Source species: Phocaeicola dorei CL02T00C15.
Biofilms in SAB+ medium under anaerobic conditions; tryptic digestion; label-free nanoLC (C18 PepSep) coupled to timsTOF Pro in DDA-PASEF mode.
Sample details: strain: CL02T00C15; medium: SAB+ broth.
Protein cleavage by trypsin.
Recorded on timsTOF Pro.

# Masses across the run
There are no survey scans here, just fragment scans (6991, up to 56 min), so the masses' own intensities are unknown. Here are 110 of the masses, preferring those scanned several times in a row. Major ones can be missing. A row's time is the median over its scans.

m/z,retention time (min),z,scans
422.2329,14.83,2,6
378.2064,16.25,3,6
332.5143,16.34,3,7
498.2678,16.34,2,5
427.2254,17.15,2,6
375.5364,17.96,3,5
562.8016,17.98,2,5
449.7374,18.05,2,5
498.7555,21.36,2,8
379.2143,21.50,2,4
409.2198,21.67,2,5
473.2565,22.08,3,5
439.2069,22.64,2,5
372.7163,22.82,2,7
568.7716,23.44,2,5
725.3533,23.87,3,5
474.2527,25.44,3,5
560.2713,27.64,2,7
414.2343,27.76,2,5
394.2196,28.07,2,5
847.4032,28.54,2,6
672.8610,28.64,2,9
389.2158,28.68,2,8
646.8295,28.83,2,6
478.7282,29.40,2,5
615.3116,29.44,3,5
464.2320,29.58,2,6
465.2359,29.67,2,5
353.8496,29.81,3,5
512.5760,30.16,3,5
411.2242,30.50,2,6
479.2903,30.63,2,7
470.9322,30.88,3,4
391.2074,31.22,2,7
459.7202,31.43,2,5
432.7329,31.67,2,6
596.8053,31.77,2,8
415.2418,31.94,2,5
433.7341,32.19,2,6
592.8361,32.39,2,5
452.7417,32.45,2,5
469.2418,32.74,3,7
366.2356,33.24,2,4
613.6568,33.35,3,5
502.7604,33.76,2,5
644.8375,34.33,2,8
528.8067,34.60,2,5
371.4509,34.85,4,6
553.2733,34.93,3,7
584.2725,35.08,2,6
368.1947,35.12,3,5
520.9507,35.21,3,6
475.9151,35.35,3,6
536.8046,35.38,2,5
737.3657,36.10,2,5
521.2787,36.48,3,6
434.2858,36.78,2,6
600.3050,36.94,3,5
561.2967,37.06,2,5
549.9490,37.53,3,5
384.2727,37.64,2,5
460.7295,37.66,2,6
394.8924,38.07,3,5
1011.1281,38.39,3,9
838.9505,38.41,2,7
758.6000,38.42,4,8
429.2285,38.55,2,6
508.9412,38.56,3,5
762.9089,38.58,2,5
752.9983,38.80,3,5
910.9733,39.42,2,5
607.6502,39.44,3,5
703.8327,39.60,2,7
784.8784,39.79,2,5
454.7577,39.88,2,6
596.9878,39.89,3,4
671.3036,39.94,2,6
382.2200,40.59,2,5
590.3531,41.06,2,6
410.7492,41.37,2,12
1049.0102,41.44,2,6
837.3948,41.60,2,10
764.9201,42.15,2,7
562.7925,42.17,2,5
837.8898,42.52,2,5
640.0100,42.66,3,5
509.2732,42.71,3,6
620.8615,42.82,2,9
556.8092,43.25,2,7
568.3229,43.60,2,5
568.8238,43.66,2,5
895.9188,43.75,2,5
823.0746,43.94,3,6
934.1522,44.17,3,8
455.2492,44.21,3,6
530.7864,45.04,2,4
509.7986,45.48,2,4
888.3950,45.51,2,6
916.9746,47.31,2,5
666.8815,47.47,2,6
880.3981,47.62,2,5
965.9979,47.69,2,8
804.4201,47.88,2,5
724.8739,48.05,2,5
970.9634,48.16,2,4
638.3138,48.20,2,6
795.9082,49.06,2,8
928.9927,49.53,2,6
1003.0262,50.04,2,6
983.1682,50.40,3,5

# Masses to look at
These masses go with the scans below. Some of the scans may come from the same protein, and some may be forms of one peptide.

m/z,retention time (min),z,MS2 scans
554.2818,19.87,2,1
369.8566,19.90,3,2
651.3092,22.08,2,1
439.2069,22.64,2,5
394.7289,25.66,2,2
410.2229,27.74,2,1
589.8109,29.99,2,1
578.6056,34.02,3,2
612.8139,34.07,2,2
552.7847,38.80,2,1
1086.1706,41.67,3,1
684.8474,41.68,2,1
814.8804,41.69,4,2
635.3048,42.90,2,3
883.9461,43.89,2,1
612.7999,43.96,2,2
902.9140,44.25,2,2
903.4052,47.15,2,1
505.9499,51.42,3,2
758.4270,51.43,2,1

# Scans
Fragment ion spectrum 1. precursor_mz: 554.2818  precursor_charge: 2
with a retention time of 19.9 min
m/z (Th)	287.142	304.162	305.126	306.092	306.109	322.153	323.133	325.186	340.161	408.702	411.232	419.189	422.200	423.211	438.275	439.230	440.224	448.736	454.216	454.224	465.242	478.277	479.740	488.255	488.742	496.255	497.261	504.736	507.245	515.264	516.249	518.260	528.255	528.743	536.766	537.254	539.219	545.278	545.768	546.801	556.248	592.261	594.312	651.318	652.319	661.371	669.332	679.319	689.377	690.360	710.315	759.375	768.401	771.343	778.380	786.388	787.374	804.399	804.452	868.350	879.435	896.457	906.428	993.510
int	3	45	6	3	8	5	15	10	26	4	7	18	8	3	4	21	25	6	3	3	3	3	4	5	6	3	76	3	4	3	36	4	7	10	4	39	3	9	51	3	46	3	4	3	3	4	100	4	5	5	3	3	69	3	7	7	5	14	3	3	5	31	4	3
Likeliest peptide: NPQVLHDER, probability 99%
What each peak is: 304.162 = y2, 322.153 = b3-H2O, 323.133 = b3-NH3, 325.186 = int(PQV), 340.161 = b3, 419.189 = y3, 422.200 = b4-NH3, 438.275 = int(PQVL), 439.230 = b4, 440.224 = y7-NH3 2+, 448.736 = y7 2+, 478.277 = int(QVLH), 488.255 = y8-H2O 2+, 488.742 = y8-NH3 2+, 497.261 = y8 2+, 539.219 = y4-NH3, 545.278 = parent-H2O 2+, 545.768 = parent-NH3 2+, 556.248 = y4, 651.318 = y5-H2O, 669.332 = y5, 689.377 = b6, 690.360 = int(PQVLHD), 768.401 = y6, 786.388 = b7-H2O, 787.374 = b7-NH3, 804.399 = b7, 879.435 = y7-NH3, 896.457 = y7, 993.510 = y8

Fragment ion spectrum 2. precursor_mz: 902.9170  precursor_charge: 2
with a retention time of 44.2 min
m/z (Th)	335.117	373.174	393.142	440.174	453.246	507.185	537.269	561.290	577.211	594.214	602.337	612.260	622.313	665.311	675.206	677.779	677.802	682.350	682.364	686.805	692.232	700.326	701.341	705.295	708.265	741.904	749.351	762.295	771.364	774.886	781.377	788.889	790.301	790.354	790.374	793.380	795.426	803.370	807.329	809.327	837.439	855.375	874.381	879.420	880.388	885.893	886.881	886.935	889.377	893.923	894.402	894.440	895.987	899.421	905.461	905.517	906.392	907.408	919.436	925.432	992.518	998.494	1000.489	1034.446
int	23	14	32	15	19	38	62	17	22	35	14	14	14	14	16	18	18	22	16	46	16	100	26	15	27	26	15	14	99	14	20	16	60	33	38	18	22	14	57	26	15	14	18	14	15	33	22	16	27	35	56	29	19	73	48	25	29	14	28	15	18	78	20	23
Likeliest peptide: NDYNSNVVQAYFDQK, probability 99%
What each peak is: 373.174 = y3-NH3, 393.142 = b3, 507.185 = b4, 537.269 = y4, 594.214 = b5, 700.326 = y5, 708.265 = b6, 771.364 = y6, 790.301 = b7-NH3, 807.329 = b7, 889.377 = b8-NH3, 893.923 = parent-H2O 2+, 894.402 = parent-NH3 2+, 899.421 = y7, 906.392 = b8, 998.494 = y8, 1034.446 = b9

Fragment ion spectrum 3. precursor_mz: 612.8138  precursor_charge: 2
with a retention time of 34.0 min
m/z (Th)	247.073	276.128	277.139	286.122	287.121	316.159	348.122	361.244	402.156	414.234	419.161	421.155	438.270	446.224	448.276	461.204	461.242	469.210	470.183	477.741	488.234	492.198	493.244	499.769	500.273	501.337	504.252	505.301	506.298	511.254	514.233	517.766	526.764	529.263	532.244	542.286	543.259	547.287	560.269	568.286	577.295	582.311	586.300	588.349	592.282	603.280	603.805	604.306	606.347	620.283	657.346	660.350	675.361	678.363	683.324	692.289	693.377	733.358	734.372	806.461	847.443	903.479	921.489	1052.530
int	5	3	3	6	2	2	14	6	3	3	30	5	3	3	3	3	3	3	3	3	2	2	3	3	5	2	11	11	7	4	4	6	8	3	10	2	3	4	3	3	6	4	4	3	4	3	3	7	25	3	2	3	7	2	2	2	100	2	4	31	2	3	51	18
Likeliest peptide: ATMDISTGSLTK, probability 99%
What each peak is: 247.073 = int(MD), 286.122 = b3-H2O, 348.122 = int(TMD), 361.244 = y3, 419.161 = b4, 448.276 = y4, 461.204 = int(TMDI), 504.252 = a5, 505.301 = y5, 514.233 = b5-H2O, 517.766 = y10-H2O 2+, 526.764 = y10 2+, 532.244 = b5, 568.286 = y11-H2O 2+, 577.295 = y11 2+, 603.805 = parent-H2O 2+, 606.347 = y6, 675.361 = y7-H2O, 693.377 = y7, 806.461 = y8, 903.479 = y9-H2O, 921.489 = y9, 1052.530 = y10

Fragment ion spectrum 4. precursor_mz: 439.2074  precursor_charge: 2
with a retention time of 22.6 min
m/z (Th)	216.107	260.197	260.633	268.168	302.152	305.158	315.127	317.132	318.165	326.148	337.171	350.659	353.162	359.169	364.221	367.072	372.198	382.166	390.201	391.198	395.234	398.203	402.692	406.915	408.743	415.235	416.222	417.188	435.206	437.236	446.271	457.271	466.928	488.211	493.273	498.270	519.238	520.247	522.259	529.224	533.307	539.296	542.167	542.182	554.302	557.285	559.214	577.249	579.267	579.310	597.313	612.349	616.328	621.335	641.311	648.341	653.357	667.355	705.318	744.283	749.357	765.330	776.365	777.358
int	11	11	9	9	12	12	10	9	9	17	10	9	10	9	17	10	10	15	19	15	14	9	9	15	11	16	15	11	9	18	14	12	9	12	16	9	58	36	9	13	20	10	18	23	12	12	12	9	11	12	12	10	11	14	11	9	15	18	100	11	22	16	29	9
Likeliest peptide: TAWEAGDK, probability 98%
What each peak is: 353.162 = y6 2+, 359.169 = b3, 390.201 = y4, 488.211 = b4, 519.238 = y5, 705.318 = y6

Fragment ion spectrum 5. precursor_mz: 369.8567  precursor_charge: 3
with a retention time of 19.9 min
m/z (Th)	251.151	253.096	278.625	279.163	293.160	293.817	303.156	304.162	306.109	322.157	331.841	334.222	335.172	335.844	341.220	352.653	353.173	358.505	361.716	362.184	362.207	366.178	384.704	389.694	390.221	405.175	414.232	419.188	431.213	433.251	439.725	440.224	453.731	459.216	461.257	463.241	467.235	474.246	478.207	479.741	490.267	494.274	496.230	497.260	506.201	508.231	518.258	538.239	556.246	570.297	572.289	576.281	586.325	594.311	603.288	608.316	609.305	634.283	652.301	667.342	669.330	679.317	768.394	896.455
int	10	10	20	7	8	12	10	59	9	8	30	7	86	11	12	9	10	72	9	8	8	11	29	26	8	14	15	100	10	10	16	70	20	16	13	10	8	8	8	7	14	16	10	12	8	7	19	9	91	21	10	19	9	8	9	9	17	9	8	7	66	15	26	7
Same neutral mass as scan 1, at another charge and at about the same time. Shared peaks include that scan's y2, y3, y4, y5, y6, y7 and y8 2+.
Likeliest peptide: NPQVLHDER, probability 99%
What each peak is: 251.151 = int(LH), 278.625 = y4 2+, 304.162 = y2, 322.157 = b3-H2O, 331.841 = y8 3+, 335.172 = y5 2+, 341.220 = int(QVL), 366.178 = int(LHD), 384.704 = y6 2+, 419.188 = y3, 439.725 = y7-H2O 2+, 440.224 = y7-NH3 2+, 497.260 = y8 2+, 538.239 = y4-H2O, 556.246 = y4, 652.301 = y5-NH3, 669.330 = y5, 768.394 = y6, 896.455 = y7

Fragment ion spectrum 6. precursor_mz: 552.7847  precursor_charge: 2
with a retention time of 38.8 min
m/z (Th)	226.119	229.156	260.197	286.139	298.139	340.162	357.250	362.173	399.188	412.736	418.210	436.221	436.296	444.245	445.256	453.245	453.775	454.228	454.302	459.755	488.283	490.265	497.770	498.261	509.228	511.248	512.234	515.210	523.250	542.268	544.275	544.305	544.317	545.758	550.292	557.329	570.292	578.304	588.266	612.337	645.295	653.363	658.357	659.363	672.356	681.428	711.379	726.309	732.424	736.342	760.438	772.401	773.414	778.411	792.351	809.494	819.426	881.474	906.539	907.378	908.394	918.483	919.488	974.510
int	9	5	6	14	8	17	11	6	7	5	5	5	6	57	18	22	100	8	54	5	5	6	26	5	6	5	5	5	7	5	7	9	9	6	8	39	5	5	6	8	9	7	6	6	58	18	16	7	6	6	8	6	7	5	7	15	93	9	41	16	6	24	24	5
Likeliest peptide: GEVFDIPAEK, probability 99%
What each peak is: 286.139 = b3, 298.139 = int(PAE), 362.173 = int(VFD), 444.245 = y4, 459.755 = y8 2+, 544.275 = parent-NH3 2+, 557.329 = y5, 672.356 = y6, 819.426 = y7

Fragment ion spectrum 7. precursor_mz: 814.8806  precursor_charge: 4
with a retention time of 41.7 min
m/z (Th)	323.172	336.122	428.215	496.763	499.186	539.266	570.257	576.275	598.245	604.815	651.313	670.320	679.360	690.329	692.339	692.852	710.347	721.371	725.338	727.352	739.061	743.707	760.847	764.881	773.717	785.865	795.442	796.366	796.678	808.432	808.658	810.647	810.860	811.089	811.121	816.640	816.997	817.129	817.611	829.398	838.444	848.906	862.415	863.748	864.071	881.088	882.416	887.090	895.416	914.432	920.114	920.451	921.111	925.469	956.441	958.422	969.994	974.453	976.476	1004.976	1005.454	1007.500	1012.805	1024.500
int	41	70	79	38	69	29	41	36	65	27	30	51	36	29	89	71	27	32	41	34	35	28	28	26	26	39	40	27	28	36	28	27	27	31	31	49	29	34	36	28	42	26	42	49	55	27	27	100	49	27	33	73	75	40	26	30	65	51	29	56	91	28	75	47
Likeliest peptide: GYDYVASQNHIPYYDSPYVNDPHDVSIK, probability 90%
What each peak is: 336.122 = b3, 499.186 = b4, 570.257 = a5, 598.245 = b5, 670.320 = y17 3+, 692.339 = y12 2+, 727.352 = y13-NH3 2+, 795.442 = y7, 887.090 = y23 3+, 920.114 = y24 3+, 920.451 = y24 3+ iso1, 956.441 = y16 2+, 974.453 = y25 3+, 1004.976 = y17 2+, 1012.805 = y26 3+, 1024.500 = y9

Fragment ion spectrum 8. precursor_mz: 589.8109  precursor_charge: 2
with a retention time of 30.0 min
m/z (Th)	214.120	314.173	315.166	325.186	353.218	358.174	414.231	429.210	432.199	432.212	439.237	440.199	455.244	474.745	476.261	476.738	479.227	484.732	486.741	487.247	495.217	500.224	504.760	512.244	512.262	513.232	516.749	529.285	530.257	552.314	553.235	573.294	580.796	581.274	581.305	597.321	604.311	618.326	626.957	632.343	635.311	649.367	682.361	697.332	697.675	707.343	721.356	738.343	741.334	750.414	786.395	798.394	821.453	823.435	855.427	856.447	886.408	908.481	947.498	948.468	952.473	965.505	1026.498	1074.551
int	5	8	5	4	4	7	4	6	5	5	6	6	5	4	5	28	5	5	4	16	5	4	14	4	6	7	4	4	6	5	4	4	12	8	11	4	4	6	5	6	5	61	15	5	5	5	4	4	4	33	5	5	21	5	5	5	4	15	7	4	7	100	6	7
Likeliest peptide: NVGSATPLYTR, probability 99%
What each peak is: 214.120 = b2, 315.166 = int(VGSA), 325.186 = y5 2+, 358.174 = b4, 429.210 = b5, 474.745 = y9-NH3 2+, 512.244 = b6-H2O, 513.232 = b6-NH3, 530.257 = b6, 552.314 = y4, 632.343 = y5-NH3, 649.367 = y5, 750.414 = y6, 821.453 = y7, 908.481 = y8, 947.498 = y9-H2O, 965.505 = y9

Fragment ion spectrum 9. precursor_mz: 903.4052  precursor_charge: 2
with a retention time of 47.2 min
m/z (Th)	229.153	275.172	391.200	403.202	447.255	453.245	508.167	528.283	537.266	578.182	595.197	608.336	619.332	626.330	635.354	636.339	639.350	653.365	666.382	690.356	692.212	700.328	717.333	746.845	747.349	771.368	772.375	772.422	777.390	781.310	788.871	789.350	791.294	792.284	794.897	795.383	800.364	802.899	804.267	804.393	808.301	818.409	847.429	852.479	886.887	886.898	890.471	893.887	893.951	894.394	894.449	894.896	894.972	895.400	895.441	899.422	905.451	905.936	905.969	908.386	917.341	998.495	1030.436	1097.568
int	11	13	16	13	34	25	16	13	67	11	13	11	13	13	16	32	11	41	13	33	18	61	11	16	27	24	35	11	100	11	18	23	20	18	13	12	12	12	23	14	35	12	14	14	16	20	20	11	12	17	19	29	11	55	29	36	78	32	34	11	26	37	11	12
Against scan 2, this peptide measures about 0.98 Da heavier. Shared peaks include scan 2's y4, y5, y6, y7 and y8. Shifted by that mass: that scan's b4 to 508.167, b5 to 595.197, b7 to 808.301.
Likeliest peptide: NDYN(deam)SNVVQAYFDQK, probability 50% / N(deam)DYNSNVVQAYFDQK, probability 45%
What each peak is for the first candidate: 275.172 = y2, 508.167 = b4, 537.266 = y4, 578.182 = b5-NH3, 595.197 = b5, 692.212 = b6-NH3, 700.328 = y5, 771.368 = y6, 788.871 = y13 2+, 791.294 = b7-NH3, 808.301 = b7, 894.394 = parent-H2O 2+, 894.896 = parent-NH3 2+, 895.400 = parent-NH3 2+ iso1, 899.422 = y7, 998.495 = y8, 1097.568 = y9

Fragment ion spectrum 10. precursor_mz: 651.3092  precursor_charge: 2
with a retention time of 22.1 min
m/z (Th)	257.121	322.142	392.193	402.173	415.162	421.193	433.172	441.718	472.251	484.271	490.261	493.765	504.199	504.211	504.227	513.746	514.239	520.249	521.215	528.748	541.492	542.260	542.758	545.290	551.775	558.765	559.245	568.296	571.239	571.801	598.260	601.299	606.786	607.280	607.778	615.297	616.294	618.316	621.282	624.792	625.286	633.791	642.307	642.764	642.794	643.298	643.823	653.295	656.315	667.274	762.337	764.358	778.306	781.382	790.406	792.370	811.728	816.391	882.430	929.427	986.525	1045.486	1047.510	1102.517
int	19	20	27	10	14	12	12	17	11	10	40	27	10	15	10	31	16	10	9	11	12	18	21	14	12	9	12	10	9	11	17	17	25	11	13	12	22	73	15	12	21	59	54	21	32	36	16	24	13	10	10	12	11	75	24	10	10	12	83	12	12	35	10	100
Likeliest peptide: AQGYTYQGTNAK, probability 99%
What each peak is: 257.121 = b3, 402.173 = b4-H2O, 441.718 = y8 2+, 472.251 = y5-H2O, 490.261 = y5, 504.211 = b5-NH3, 514.239 = y9-H2O 2+, 542.758 = y10-H2O 2+, 601.299 = y6-NH3, 606.786 = y11-H2O 2+, 607.280 = y11-NH3 2+, 607.778 = y11-NH3 2+ iso1, 618.316 = y6, 642.307 = parent-H2O 2+, 642.794 = parent-NH3 2+, 643.298 = parent-NH3 2+ iso1, 667.274 = b6-NH3, 764.358 = y7-NH3, 781.382 = y7, 882.430 = y8, 1045.486 = y9, 1102.517 = y10

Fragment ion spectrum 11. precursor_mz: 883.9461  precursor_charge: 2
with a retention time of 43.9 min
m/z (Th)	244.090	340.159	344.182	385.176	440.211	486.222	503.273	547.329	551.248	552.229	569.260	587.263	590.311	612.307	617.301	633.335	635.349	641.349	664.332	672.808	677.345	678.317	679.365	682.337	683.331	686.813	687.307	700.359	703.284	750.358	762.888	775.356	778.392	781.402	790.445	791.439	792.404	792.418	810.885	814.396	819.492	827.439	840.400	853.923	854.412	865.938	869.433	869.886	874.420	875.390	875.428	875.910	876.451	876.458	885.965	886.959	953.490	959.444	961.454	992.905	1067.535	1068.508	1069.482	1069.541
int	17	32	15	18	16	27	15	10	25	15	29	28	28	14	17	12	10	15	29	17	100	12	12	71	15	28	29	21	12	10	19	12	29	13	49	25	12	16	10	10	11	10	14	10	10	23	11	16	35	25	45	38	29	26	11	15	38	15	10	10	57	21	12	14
Likeliest peptide: ELDQTINYLSSNEIK, probability 99%
What each peak is: 486.222 = b4, 503.273 = y4, 569.260 = b5-H2O, 587.263 = b5, 590.311 = y5, 641.349 = y11 2+, 677.345 = y6, 682.337 = b6-H2O, 683.331 = b6-NH3, 700.359 = b6, 762.888 = y13 2+, 790.445 = y7, 814.396 = b7, 875.428 = parent-NH3 2+, 953.490 = y8, 959.444 = b8-H2O, 1067.535 = y9

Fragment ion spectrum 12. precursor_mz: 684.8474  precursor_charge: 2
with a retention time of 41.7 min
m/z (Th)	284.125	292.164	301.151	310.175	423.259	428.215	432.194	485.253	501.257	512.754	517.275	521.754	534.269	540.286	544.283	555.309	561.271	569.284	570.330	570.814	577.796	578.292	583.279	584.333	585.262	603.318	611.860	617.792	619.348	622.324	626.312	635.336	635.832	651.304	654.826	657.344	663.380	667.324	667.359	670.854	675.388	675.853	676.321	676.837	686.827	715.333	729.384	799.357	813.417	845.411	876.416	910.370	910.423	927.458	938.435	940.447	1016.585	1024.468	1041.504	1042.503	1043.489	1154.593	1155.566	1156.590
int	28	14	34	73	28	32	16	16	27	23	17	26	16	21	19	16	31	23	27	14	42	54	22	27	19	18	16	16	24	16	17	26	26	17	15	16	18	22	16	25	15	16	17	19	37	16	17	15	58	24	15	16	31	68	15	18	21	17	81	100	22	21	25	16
Likeliest peptide: DVLNNQDFIYK, probability 99%
What each peak is: 292.164 = y2-H2O, 310.175 = y2, 423.259 = y3, 569.284 = y9-NH3 2+, 570.330 = y4, 577.796 = y9 2+, 578.292 = y9 2+ iso1, 676.321 = parent-NH3 2+, 799.357 = b7, 813.417 = y6, 910.423 = y7-NH3, 927.458 = y7, 1024.468 = y8-NH3, 1041.504 = y8, 1042.503 = b9-NH3, 1154.593 = y9

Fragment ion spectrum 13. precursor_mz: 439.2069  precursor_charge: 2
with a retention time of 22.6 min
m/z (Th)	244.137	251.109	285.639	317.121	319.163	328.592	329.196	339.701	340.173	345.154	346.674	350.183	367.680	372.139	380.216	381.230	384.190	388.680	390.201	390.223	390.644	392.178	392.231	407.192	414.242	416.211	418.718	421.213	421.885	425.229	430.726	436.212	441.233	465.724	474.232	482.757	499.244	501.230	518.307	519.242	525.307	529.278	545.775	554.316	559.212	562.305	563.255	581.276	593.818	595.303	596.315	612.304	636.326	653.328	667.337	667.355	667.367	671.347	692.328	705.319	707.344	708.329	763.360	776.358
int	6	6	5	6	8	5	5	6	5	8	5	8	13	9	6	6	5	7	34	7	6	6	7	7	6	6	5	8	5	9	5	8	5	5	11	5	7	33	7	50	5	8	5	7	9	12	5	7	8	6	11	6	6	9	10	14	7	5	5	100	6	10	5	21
Same precursor as scan 4 and at about the same time. Shared peaks include that scan's y4, y5 and y6.
Likeliest peptide: TAWEAGDK, probability 99%
What each peak is: 319.163 = y3, 388.680 = y7 2+, 390.201 = y4, 501.230 = y5-H2O, 519.242 = y5, 705.319 = y6, 776.358 = y7

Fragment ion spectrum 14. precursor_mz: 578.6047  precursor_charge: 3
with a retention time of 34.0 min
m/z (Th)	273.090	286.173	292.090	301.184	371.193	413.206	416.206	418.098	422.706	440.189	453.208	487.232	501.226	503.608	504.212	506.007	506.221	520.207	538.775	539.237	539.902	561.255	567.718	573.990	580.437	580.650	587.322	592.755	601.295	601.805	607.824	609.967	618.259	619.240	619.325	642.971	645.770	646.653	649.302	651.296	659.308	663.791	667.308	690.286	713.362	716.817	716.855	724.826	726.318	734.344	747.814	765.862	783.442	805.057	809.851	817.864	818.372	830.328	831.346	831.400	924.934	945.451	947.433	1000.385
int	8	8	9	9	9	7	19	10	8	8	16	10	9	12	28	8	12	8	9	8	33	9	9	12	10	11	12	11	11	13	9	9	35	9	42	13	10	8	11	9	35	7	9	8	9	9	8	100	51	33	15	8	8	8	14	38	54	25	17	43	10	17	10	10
Likeliest peptide: VWMDKENPDFGNGPK, probability 99%
What each peak is: 301.184 = y3, 416.206 = y8 2+, 504.212 = int(MDKE), 601.805 = y11 2+, 619.325 = y6, 651.296 = b11-H2O 2+, 659.308 = y12 2+, 724.826 = y13 2+, 734.344 = y7, 817.864 = y14 2+, 818.372 = y14 2+ iso1, 831.400 = y8, 945.451 = y9

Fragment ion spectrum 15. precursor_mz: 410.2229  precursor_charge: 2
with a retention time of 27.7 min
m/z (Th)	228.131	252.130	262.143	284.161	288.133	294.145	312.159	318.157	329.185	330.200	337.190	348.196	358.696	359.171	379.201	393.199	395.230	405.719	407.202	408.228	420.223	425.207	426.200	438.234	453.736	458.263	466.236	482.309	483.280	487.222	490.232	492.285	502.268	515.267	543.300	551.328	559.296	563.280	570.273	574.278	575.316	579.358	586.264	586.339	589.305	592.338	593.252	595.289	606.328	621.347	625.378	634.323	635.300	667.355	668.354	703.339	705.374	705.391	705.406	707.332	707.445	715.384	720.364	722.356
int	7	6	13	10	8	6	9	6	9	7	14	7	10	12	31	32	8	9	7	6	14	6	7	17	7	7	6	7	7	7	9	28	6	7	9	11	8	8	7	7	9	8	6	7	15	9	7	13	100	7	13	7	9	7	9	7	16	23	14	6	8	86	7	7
Likeliest peptide: NVNITMK, probability 95%
What each peak is: 329.185 = int(NIT), 379.201 = y3, 492.285 = y4, 589.305 = y5-NH3, 606.328 = y5, 705.391 = y6

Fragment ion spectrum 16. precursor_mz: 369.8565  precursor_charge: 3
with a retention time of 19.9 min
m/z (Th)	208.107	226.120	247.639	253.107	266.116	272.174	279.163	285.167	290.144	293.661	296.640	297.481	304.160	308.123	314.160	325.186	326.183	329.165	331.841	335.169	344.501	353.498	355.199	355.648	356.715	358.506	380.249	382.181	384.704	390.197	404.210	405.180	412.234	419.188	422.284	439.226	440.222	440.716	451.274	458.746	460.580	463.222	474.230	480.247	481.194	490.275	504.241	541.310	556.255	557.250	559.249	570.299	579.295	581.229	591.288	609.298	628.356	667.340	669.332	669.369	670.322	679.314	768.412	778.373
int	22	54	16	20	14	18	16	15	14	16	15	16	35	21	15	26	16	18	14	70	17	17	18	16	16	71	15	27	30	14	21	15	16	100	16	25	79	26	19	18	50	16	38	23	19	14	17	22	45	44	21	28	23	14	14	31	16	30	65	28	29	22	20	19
The same precursor as scan 5 and at about the same time. The peaks in common include scan 5's y2, y3, y4, y5, y5 2+, y6, y6 2+ and y8 3+.
Likeliest peptide: NPQVLHDER, probability 99%
What each peak is: 304.160 = y2, 325.186 = int(PQV), 331.841 = y8 3+, 335.169 = y5 2+, 384.704 = y6 2+, 419.188 = y3, 439.226 = b4, 440.222 = y7-NH3 2+, 556.255 = y4, 669.332 = y5, 768.412 = y6

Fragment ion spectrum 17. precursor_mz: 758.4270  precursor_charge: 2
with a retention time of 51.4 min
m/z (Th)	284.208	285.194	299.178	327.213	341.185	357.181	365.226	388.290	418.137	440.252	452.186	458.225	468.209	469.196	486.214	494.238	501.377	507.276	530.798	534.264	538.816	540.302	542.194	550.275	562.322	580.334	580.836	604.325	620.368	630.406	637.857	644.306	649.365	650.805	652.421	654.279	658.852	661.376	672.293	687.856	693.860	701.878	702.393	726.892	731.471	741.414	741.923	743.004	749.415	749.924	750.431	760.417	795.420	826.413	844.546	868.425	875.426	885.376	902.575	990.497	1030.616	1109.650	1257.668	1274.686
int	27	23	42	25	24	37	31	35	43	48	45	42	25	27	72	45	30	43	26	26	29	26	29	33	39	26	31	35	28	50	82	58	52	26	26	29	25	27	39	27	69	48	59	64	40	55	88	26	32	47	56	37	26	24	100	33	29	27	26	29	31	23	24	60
Likeliest peptide: LQDEWLTELLKK, probability 99%
What each peak is: 357.181 = b3, 388.290 = y3, 458.225 = a4, 468.209 = b4-H2O, 469.196 = b4-NH3, 486.214 = b4, 501.377 = y4, 580.334 = y9 2+, 580.836 = y9 2+ iso1, 630.406 = y5, 637.857 = y10 2+, 654.279 = b5-H2O, 672.293 = b5, 701.878 = y11 2+, 731.471 = y6, 749.415 = parent-H2O 2+, 749.924 = parent-NH3 2+, 750.431 = parent-NH3 2+ iso1, 844.546 = y7, 868.425 = b7-H2O, 1030.616 = y8, 1257.668 = y10-NH3, 1274.686 = y10

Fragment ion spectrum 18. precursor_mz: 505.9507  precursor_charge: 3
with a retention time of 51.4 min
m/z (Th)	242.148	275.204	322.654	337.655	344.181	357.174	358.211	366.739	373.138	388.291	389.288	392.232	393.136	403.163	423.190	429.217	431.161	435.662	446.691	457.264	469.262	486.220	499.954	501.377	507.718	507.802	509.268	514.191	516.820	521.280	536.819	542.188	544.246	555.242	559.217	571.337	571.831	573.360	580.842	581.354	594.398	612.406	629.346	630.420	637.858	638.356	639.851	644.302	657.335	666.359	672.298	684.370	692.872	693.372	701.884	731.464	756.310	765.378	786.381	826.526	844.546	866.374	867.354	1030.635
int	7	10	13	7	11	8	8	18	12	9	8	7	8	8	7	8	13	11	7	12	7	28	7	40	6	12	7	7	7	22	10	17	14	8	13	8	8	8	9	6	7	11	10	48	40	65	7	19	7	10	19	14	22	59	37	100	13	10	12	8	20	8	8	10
Same neutral mass as scan 17, at another charge and at about the same time. Recurring here: that scan's y3, y4, y5, y6, y7, y8, y10 2+ and y11 2+.
Likeliest peptide: LQDEWLTELLKK, probability 99%
What each peak is: 242.148 = b2, 275.204 = y2, 344.181 = int(LTE), 357.174 = b3, 373.138 = int(QDE), 388.291 = y3, 457.264 = int(LTEL), 486.220 = b4, 499.954 = parent-H2O 3+, 501.377 = y4, 559.217 = int(QDEW), 571.337 = y9-H2O 2+, 571.831 = y9-NH3 2+, 612.406 = y5-H2O, 629.346 = y10-NH3 2+, 630.420 = y5, 637.858 = y10 2+, 644.302 = a5, 672.298 = b5, 692.872 = y11-H2O 2+, 693.372 = y11-NH3 2+, 701.884 = y11 2+, 731.464 = y6, 826.526 = y7-H2O, 844.546 = y7, 1030.635 = y8

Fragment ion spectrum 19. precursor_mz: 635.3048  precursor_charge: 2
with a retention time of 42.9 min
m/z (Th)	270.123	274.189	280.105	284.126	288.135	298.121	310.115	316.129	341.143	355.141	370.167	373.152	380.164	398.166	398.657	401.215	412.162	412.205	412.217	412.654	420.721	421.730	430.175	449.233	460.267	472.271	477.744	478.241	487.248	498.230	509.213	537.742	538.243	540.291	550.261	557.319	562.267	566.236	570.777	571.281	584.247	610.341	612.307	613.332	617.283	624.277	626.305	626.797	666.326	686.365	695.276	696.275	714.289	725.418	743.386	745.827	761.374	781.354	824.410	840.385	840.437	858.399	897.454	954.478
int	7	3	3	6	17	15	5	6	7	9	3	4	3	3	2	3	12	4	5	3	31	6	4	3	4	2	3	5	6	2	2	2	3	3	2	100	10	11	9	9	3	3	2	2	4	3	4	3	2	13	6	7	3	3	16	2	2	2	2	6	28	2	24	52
Likeliest peptide: EWGGPGEPWVR, probability 99%
What each peak is: 274.189 = y2, 284.126 = int(PGE), 288.135 = a2, 298.121 = b2-H2O, 316.129 = b2, 341.143 = int(GPGE), 355.141 = b3-H2O, 373.152 = b3, 412.162 = b4-H2O, 412.205 = y7-NH3 2+, 420.721 = y7 2+, 430.175 = b4, 449.233 = y8 2+, 460.267 = y3, 477.744 = y9 2+, 509.213 = b5-H2O, 540.291 = y4-NH3, 557.319 = y4, 562.267 = y10-NH3 2+, 566.236 = b6-H2O, 570.777 = y10 2+, 571.281 = y10 2+ iso1, 584.247 = b6, 626.305 = parent-H2O 2+, 626.797 = parent-NH3 2+, 666.326 = int(PGEPWV), 686.365 = y5, 695.276 = b7-H2O, 743.386 = y6, 840.437 = y7, 897.454 = y8, 954.478 = y9

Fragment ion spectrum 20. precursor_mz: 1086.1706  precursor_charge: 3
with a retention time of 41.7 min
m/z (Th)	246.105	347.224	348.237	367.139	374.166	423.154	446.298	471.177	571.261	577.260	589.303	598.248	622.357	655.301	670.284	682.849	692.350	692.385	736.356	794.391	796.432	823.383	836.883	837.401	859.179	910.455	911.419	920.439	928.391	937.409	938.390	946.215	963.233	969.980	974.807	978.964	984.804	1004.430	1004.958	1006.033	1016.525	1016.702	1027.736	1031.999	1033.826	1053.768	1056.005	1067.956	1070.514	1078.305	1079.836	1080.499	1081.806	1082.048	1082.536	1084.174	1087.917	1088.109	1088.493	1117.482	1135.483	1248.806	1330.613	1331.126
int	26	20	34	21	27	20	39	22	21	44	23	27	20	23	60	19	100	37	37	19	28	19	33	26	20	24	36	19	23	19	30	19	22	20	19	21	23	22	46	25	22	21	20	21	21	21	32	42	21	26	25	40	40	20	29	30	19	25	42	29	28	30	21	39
The same neutral mass as scan 7, in a different charge state and at about the same time. The peaks in common include that scan's b5, y12 2+ and y17 2+.
Likeliest peptide: GYDYVASQNHIPYYDSPYVNDPHDVSIK, probability 90%
What each peak is: 347.224 = y3, 446.298 = y4, 598.248 = b5, 692.350 = y12 2+, 910.455 = y8, 928.391 = b16-H2O 2+, 937.409 = b16 2+, 1004.958 = y17 2+, 1080.499 = parent-NH3 3+, 1117.482 = b10-H2O, 1135.483 = b10

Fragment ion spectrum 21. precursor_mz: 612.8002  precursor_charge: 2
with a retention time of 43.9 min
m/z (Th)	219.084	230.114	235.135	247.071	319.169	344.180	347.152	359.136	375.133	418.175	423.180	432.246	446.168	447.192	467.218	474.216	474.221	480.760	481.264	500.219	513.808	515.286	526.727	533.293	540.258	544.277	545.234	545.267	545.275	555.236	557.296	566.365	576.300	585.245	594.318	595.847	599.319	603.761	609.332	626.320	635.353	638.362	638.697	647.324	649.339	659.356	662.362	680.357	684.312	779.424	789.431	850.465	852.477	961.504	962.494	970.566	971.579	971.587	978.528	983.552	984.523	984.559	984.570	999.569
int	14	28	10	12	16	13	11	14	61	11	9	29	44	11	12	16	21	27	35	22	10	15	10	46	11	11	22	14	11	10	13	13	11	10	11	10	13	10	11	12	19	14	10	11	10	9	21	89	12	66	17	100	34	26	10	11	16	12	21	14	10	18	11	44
Likeliest peptide: DMQAVFTIDGK, probability 99%
What each peak is: 219.084 = a2, 247.071 = b2, 375.133 = b3, 418.175 = a4, 432.246 = y4, 446.168 = b4, 480.760 = y9-H2O 2+, 515.286 = y5-H2O, 533.293 = y5, 545.234 = b5, 662.362 = y6-H2O, 680.357 = y6, 779.424 = y7, 850.465 = y8, 961.504 = y9-NH3, 978.528 = y9

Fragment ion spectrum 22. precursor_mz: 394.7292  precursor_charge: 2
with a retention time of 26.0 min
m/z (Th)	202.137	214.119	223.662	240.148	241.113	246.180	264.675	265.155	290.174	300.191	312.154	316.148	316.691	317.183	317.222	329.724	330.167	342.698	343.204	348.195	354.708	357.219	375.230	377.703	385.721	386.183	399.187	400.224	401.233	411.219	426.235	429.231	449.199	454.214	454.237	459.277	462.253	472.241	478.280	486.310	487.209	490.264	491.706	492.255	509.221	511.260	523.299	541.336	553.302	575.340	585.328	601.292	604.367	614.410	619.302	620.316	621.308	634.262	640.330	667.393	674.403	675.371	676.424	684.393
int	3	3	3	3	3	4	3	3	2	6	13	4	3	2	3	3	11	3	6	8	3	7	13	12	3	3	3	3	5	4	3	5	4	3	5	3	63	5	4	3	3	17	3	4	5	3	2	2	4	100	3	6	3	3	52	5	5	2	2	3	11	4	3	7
Likeliest peptide: NVISEVK, probability 98%
What each peak is: 214.119 = b2, 246.180 = y2, 300.191 = int(VIS), 312.154 = int(ISE-H2O), 316.148 = int(SEV), 330.167 = int(ISE), 357.219 = y3-H2O, 375.230 = y3, 385.721 = parent-H2O 2+, 429.231 = int(VISE), 462.253 = y4, 575.340 = y5, 674.403 = y6

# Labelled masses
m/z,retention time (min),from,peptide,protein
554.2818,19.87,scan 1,NPQVLHDER,SusD/RagB family nutrient-binding outer membrane lipoprotein (A0A0K2HFU7)
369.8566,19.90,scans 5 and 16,NPQVLHDER,SusD/RagB family nutrient-binding outer membrane lipoprotein (A0A0K2HFU7)
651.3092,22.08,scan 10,AQGYTYQGTNAK,SusD/RagB family nutrient-binding outer membrane lipoprotein (A0A0K2HFU7)
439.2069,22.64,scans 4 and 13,TAWEAGDK,Fimbrillin family protein (A0A4Q5I0Q9)
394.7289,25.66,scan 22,NVISEVK,SusD/RagB family nutrient-binding outer membrane lipoprotein (A0A0K2HFU7)
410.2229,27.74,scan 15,NVNITMK,Fimbrillin family protein (A0A4Q5I0Q9)
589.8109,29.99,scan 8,NVGSATPLYTR,Fimbrillin family protein (A0A4Q5I0Q9)
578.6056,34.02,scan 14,VWMDKENPDFGNGPK,SusD/RagB family nutrient-binding outer membrane lipoprotein (A0A0K2HFU7)
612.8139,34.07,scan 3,ATMDISTGSLTK,Fimbrillin family protein (A0A4Q5I0Q9)
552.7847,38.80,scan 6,GEVFDIPAEK,Tricorn protease homolog (A0A412ZIV9)
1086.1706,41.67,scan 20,GYDYVASQNHIPYYDSPYVNDPHDVSIK,SusD/RagB family nutrient-binding outer membrane lipoprotein (A0A0K2HFU7)
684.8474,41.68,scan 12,DVLNNQDFIYK,SusD/RagB family nutrient-binding outer membrane lipoprotein (A0A0K2HFU7)
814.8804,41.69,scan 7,GYDYVASQNHIPYYDSPYVNDPHDVSIK,SusD/RagB family nutrient-binding outer membrane lipoprotein (A0A0K2HFU7)
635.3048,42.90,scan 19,EWGGPGEPWVR,SusD/RagB family nutrient-binding outer membrane lipoprotein (A0A0K2HFU7)
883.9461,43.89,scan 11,ELDQTINYLSSNEIK,SusD/RagB family nutrient-binding outer membrane lipoprotein (A0A0K2HFU7)
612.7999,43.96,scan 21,DMQAVFTIDGK,Fimbrillin family protein (A0A4Q5I0Q9)
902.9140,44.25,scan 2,NDYNSNVVQAYFDQK,SusD/RagB family nutrient-binding outer membrane lipoprotein (A0A0K2HFU7)
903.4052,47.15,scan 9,NDYN(deam)SNVVQAYFDQK (site uncertain),SusD/RagB family nutrient-binding outer membrane lipoprotein (A0A0K2HFU7)
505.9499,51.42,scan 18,LQDEWLTELLKK,SusD/RagB family nutrient-binding outer membrane lipoprotein (A0A0K2HFU7)
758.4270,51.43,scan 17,LQDEWLTELLKK,SusD/RagB family nutrient-binding outer membrane lipoprotein (A0A0K2HFU7)

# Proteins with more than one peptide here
- Scans 1, 2, 5, 7, 9, 10, 11, 12, 14, 16, 17, 18, 19, 20 and 22: 10 peptides of SusD/RagB family nutrient-binding outer membrane lipoprotein (CE91St7_06630, A0A0K2HFU7). These scans cover residues 179-204, 298-312, 322-328, 336-346, 465-504 and 592-627 of its 628 residues.
- Scans 3, 4, 8, 13, 15 and 21: 5 peptides of Fimbrillin family protein (F2Y51_11580, A0A4Q5I0Q9). These scans cover residues 50-57, 144-150, 179-201 and 236-246 of its 304 residues.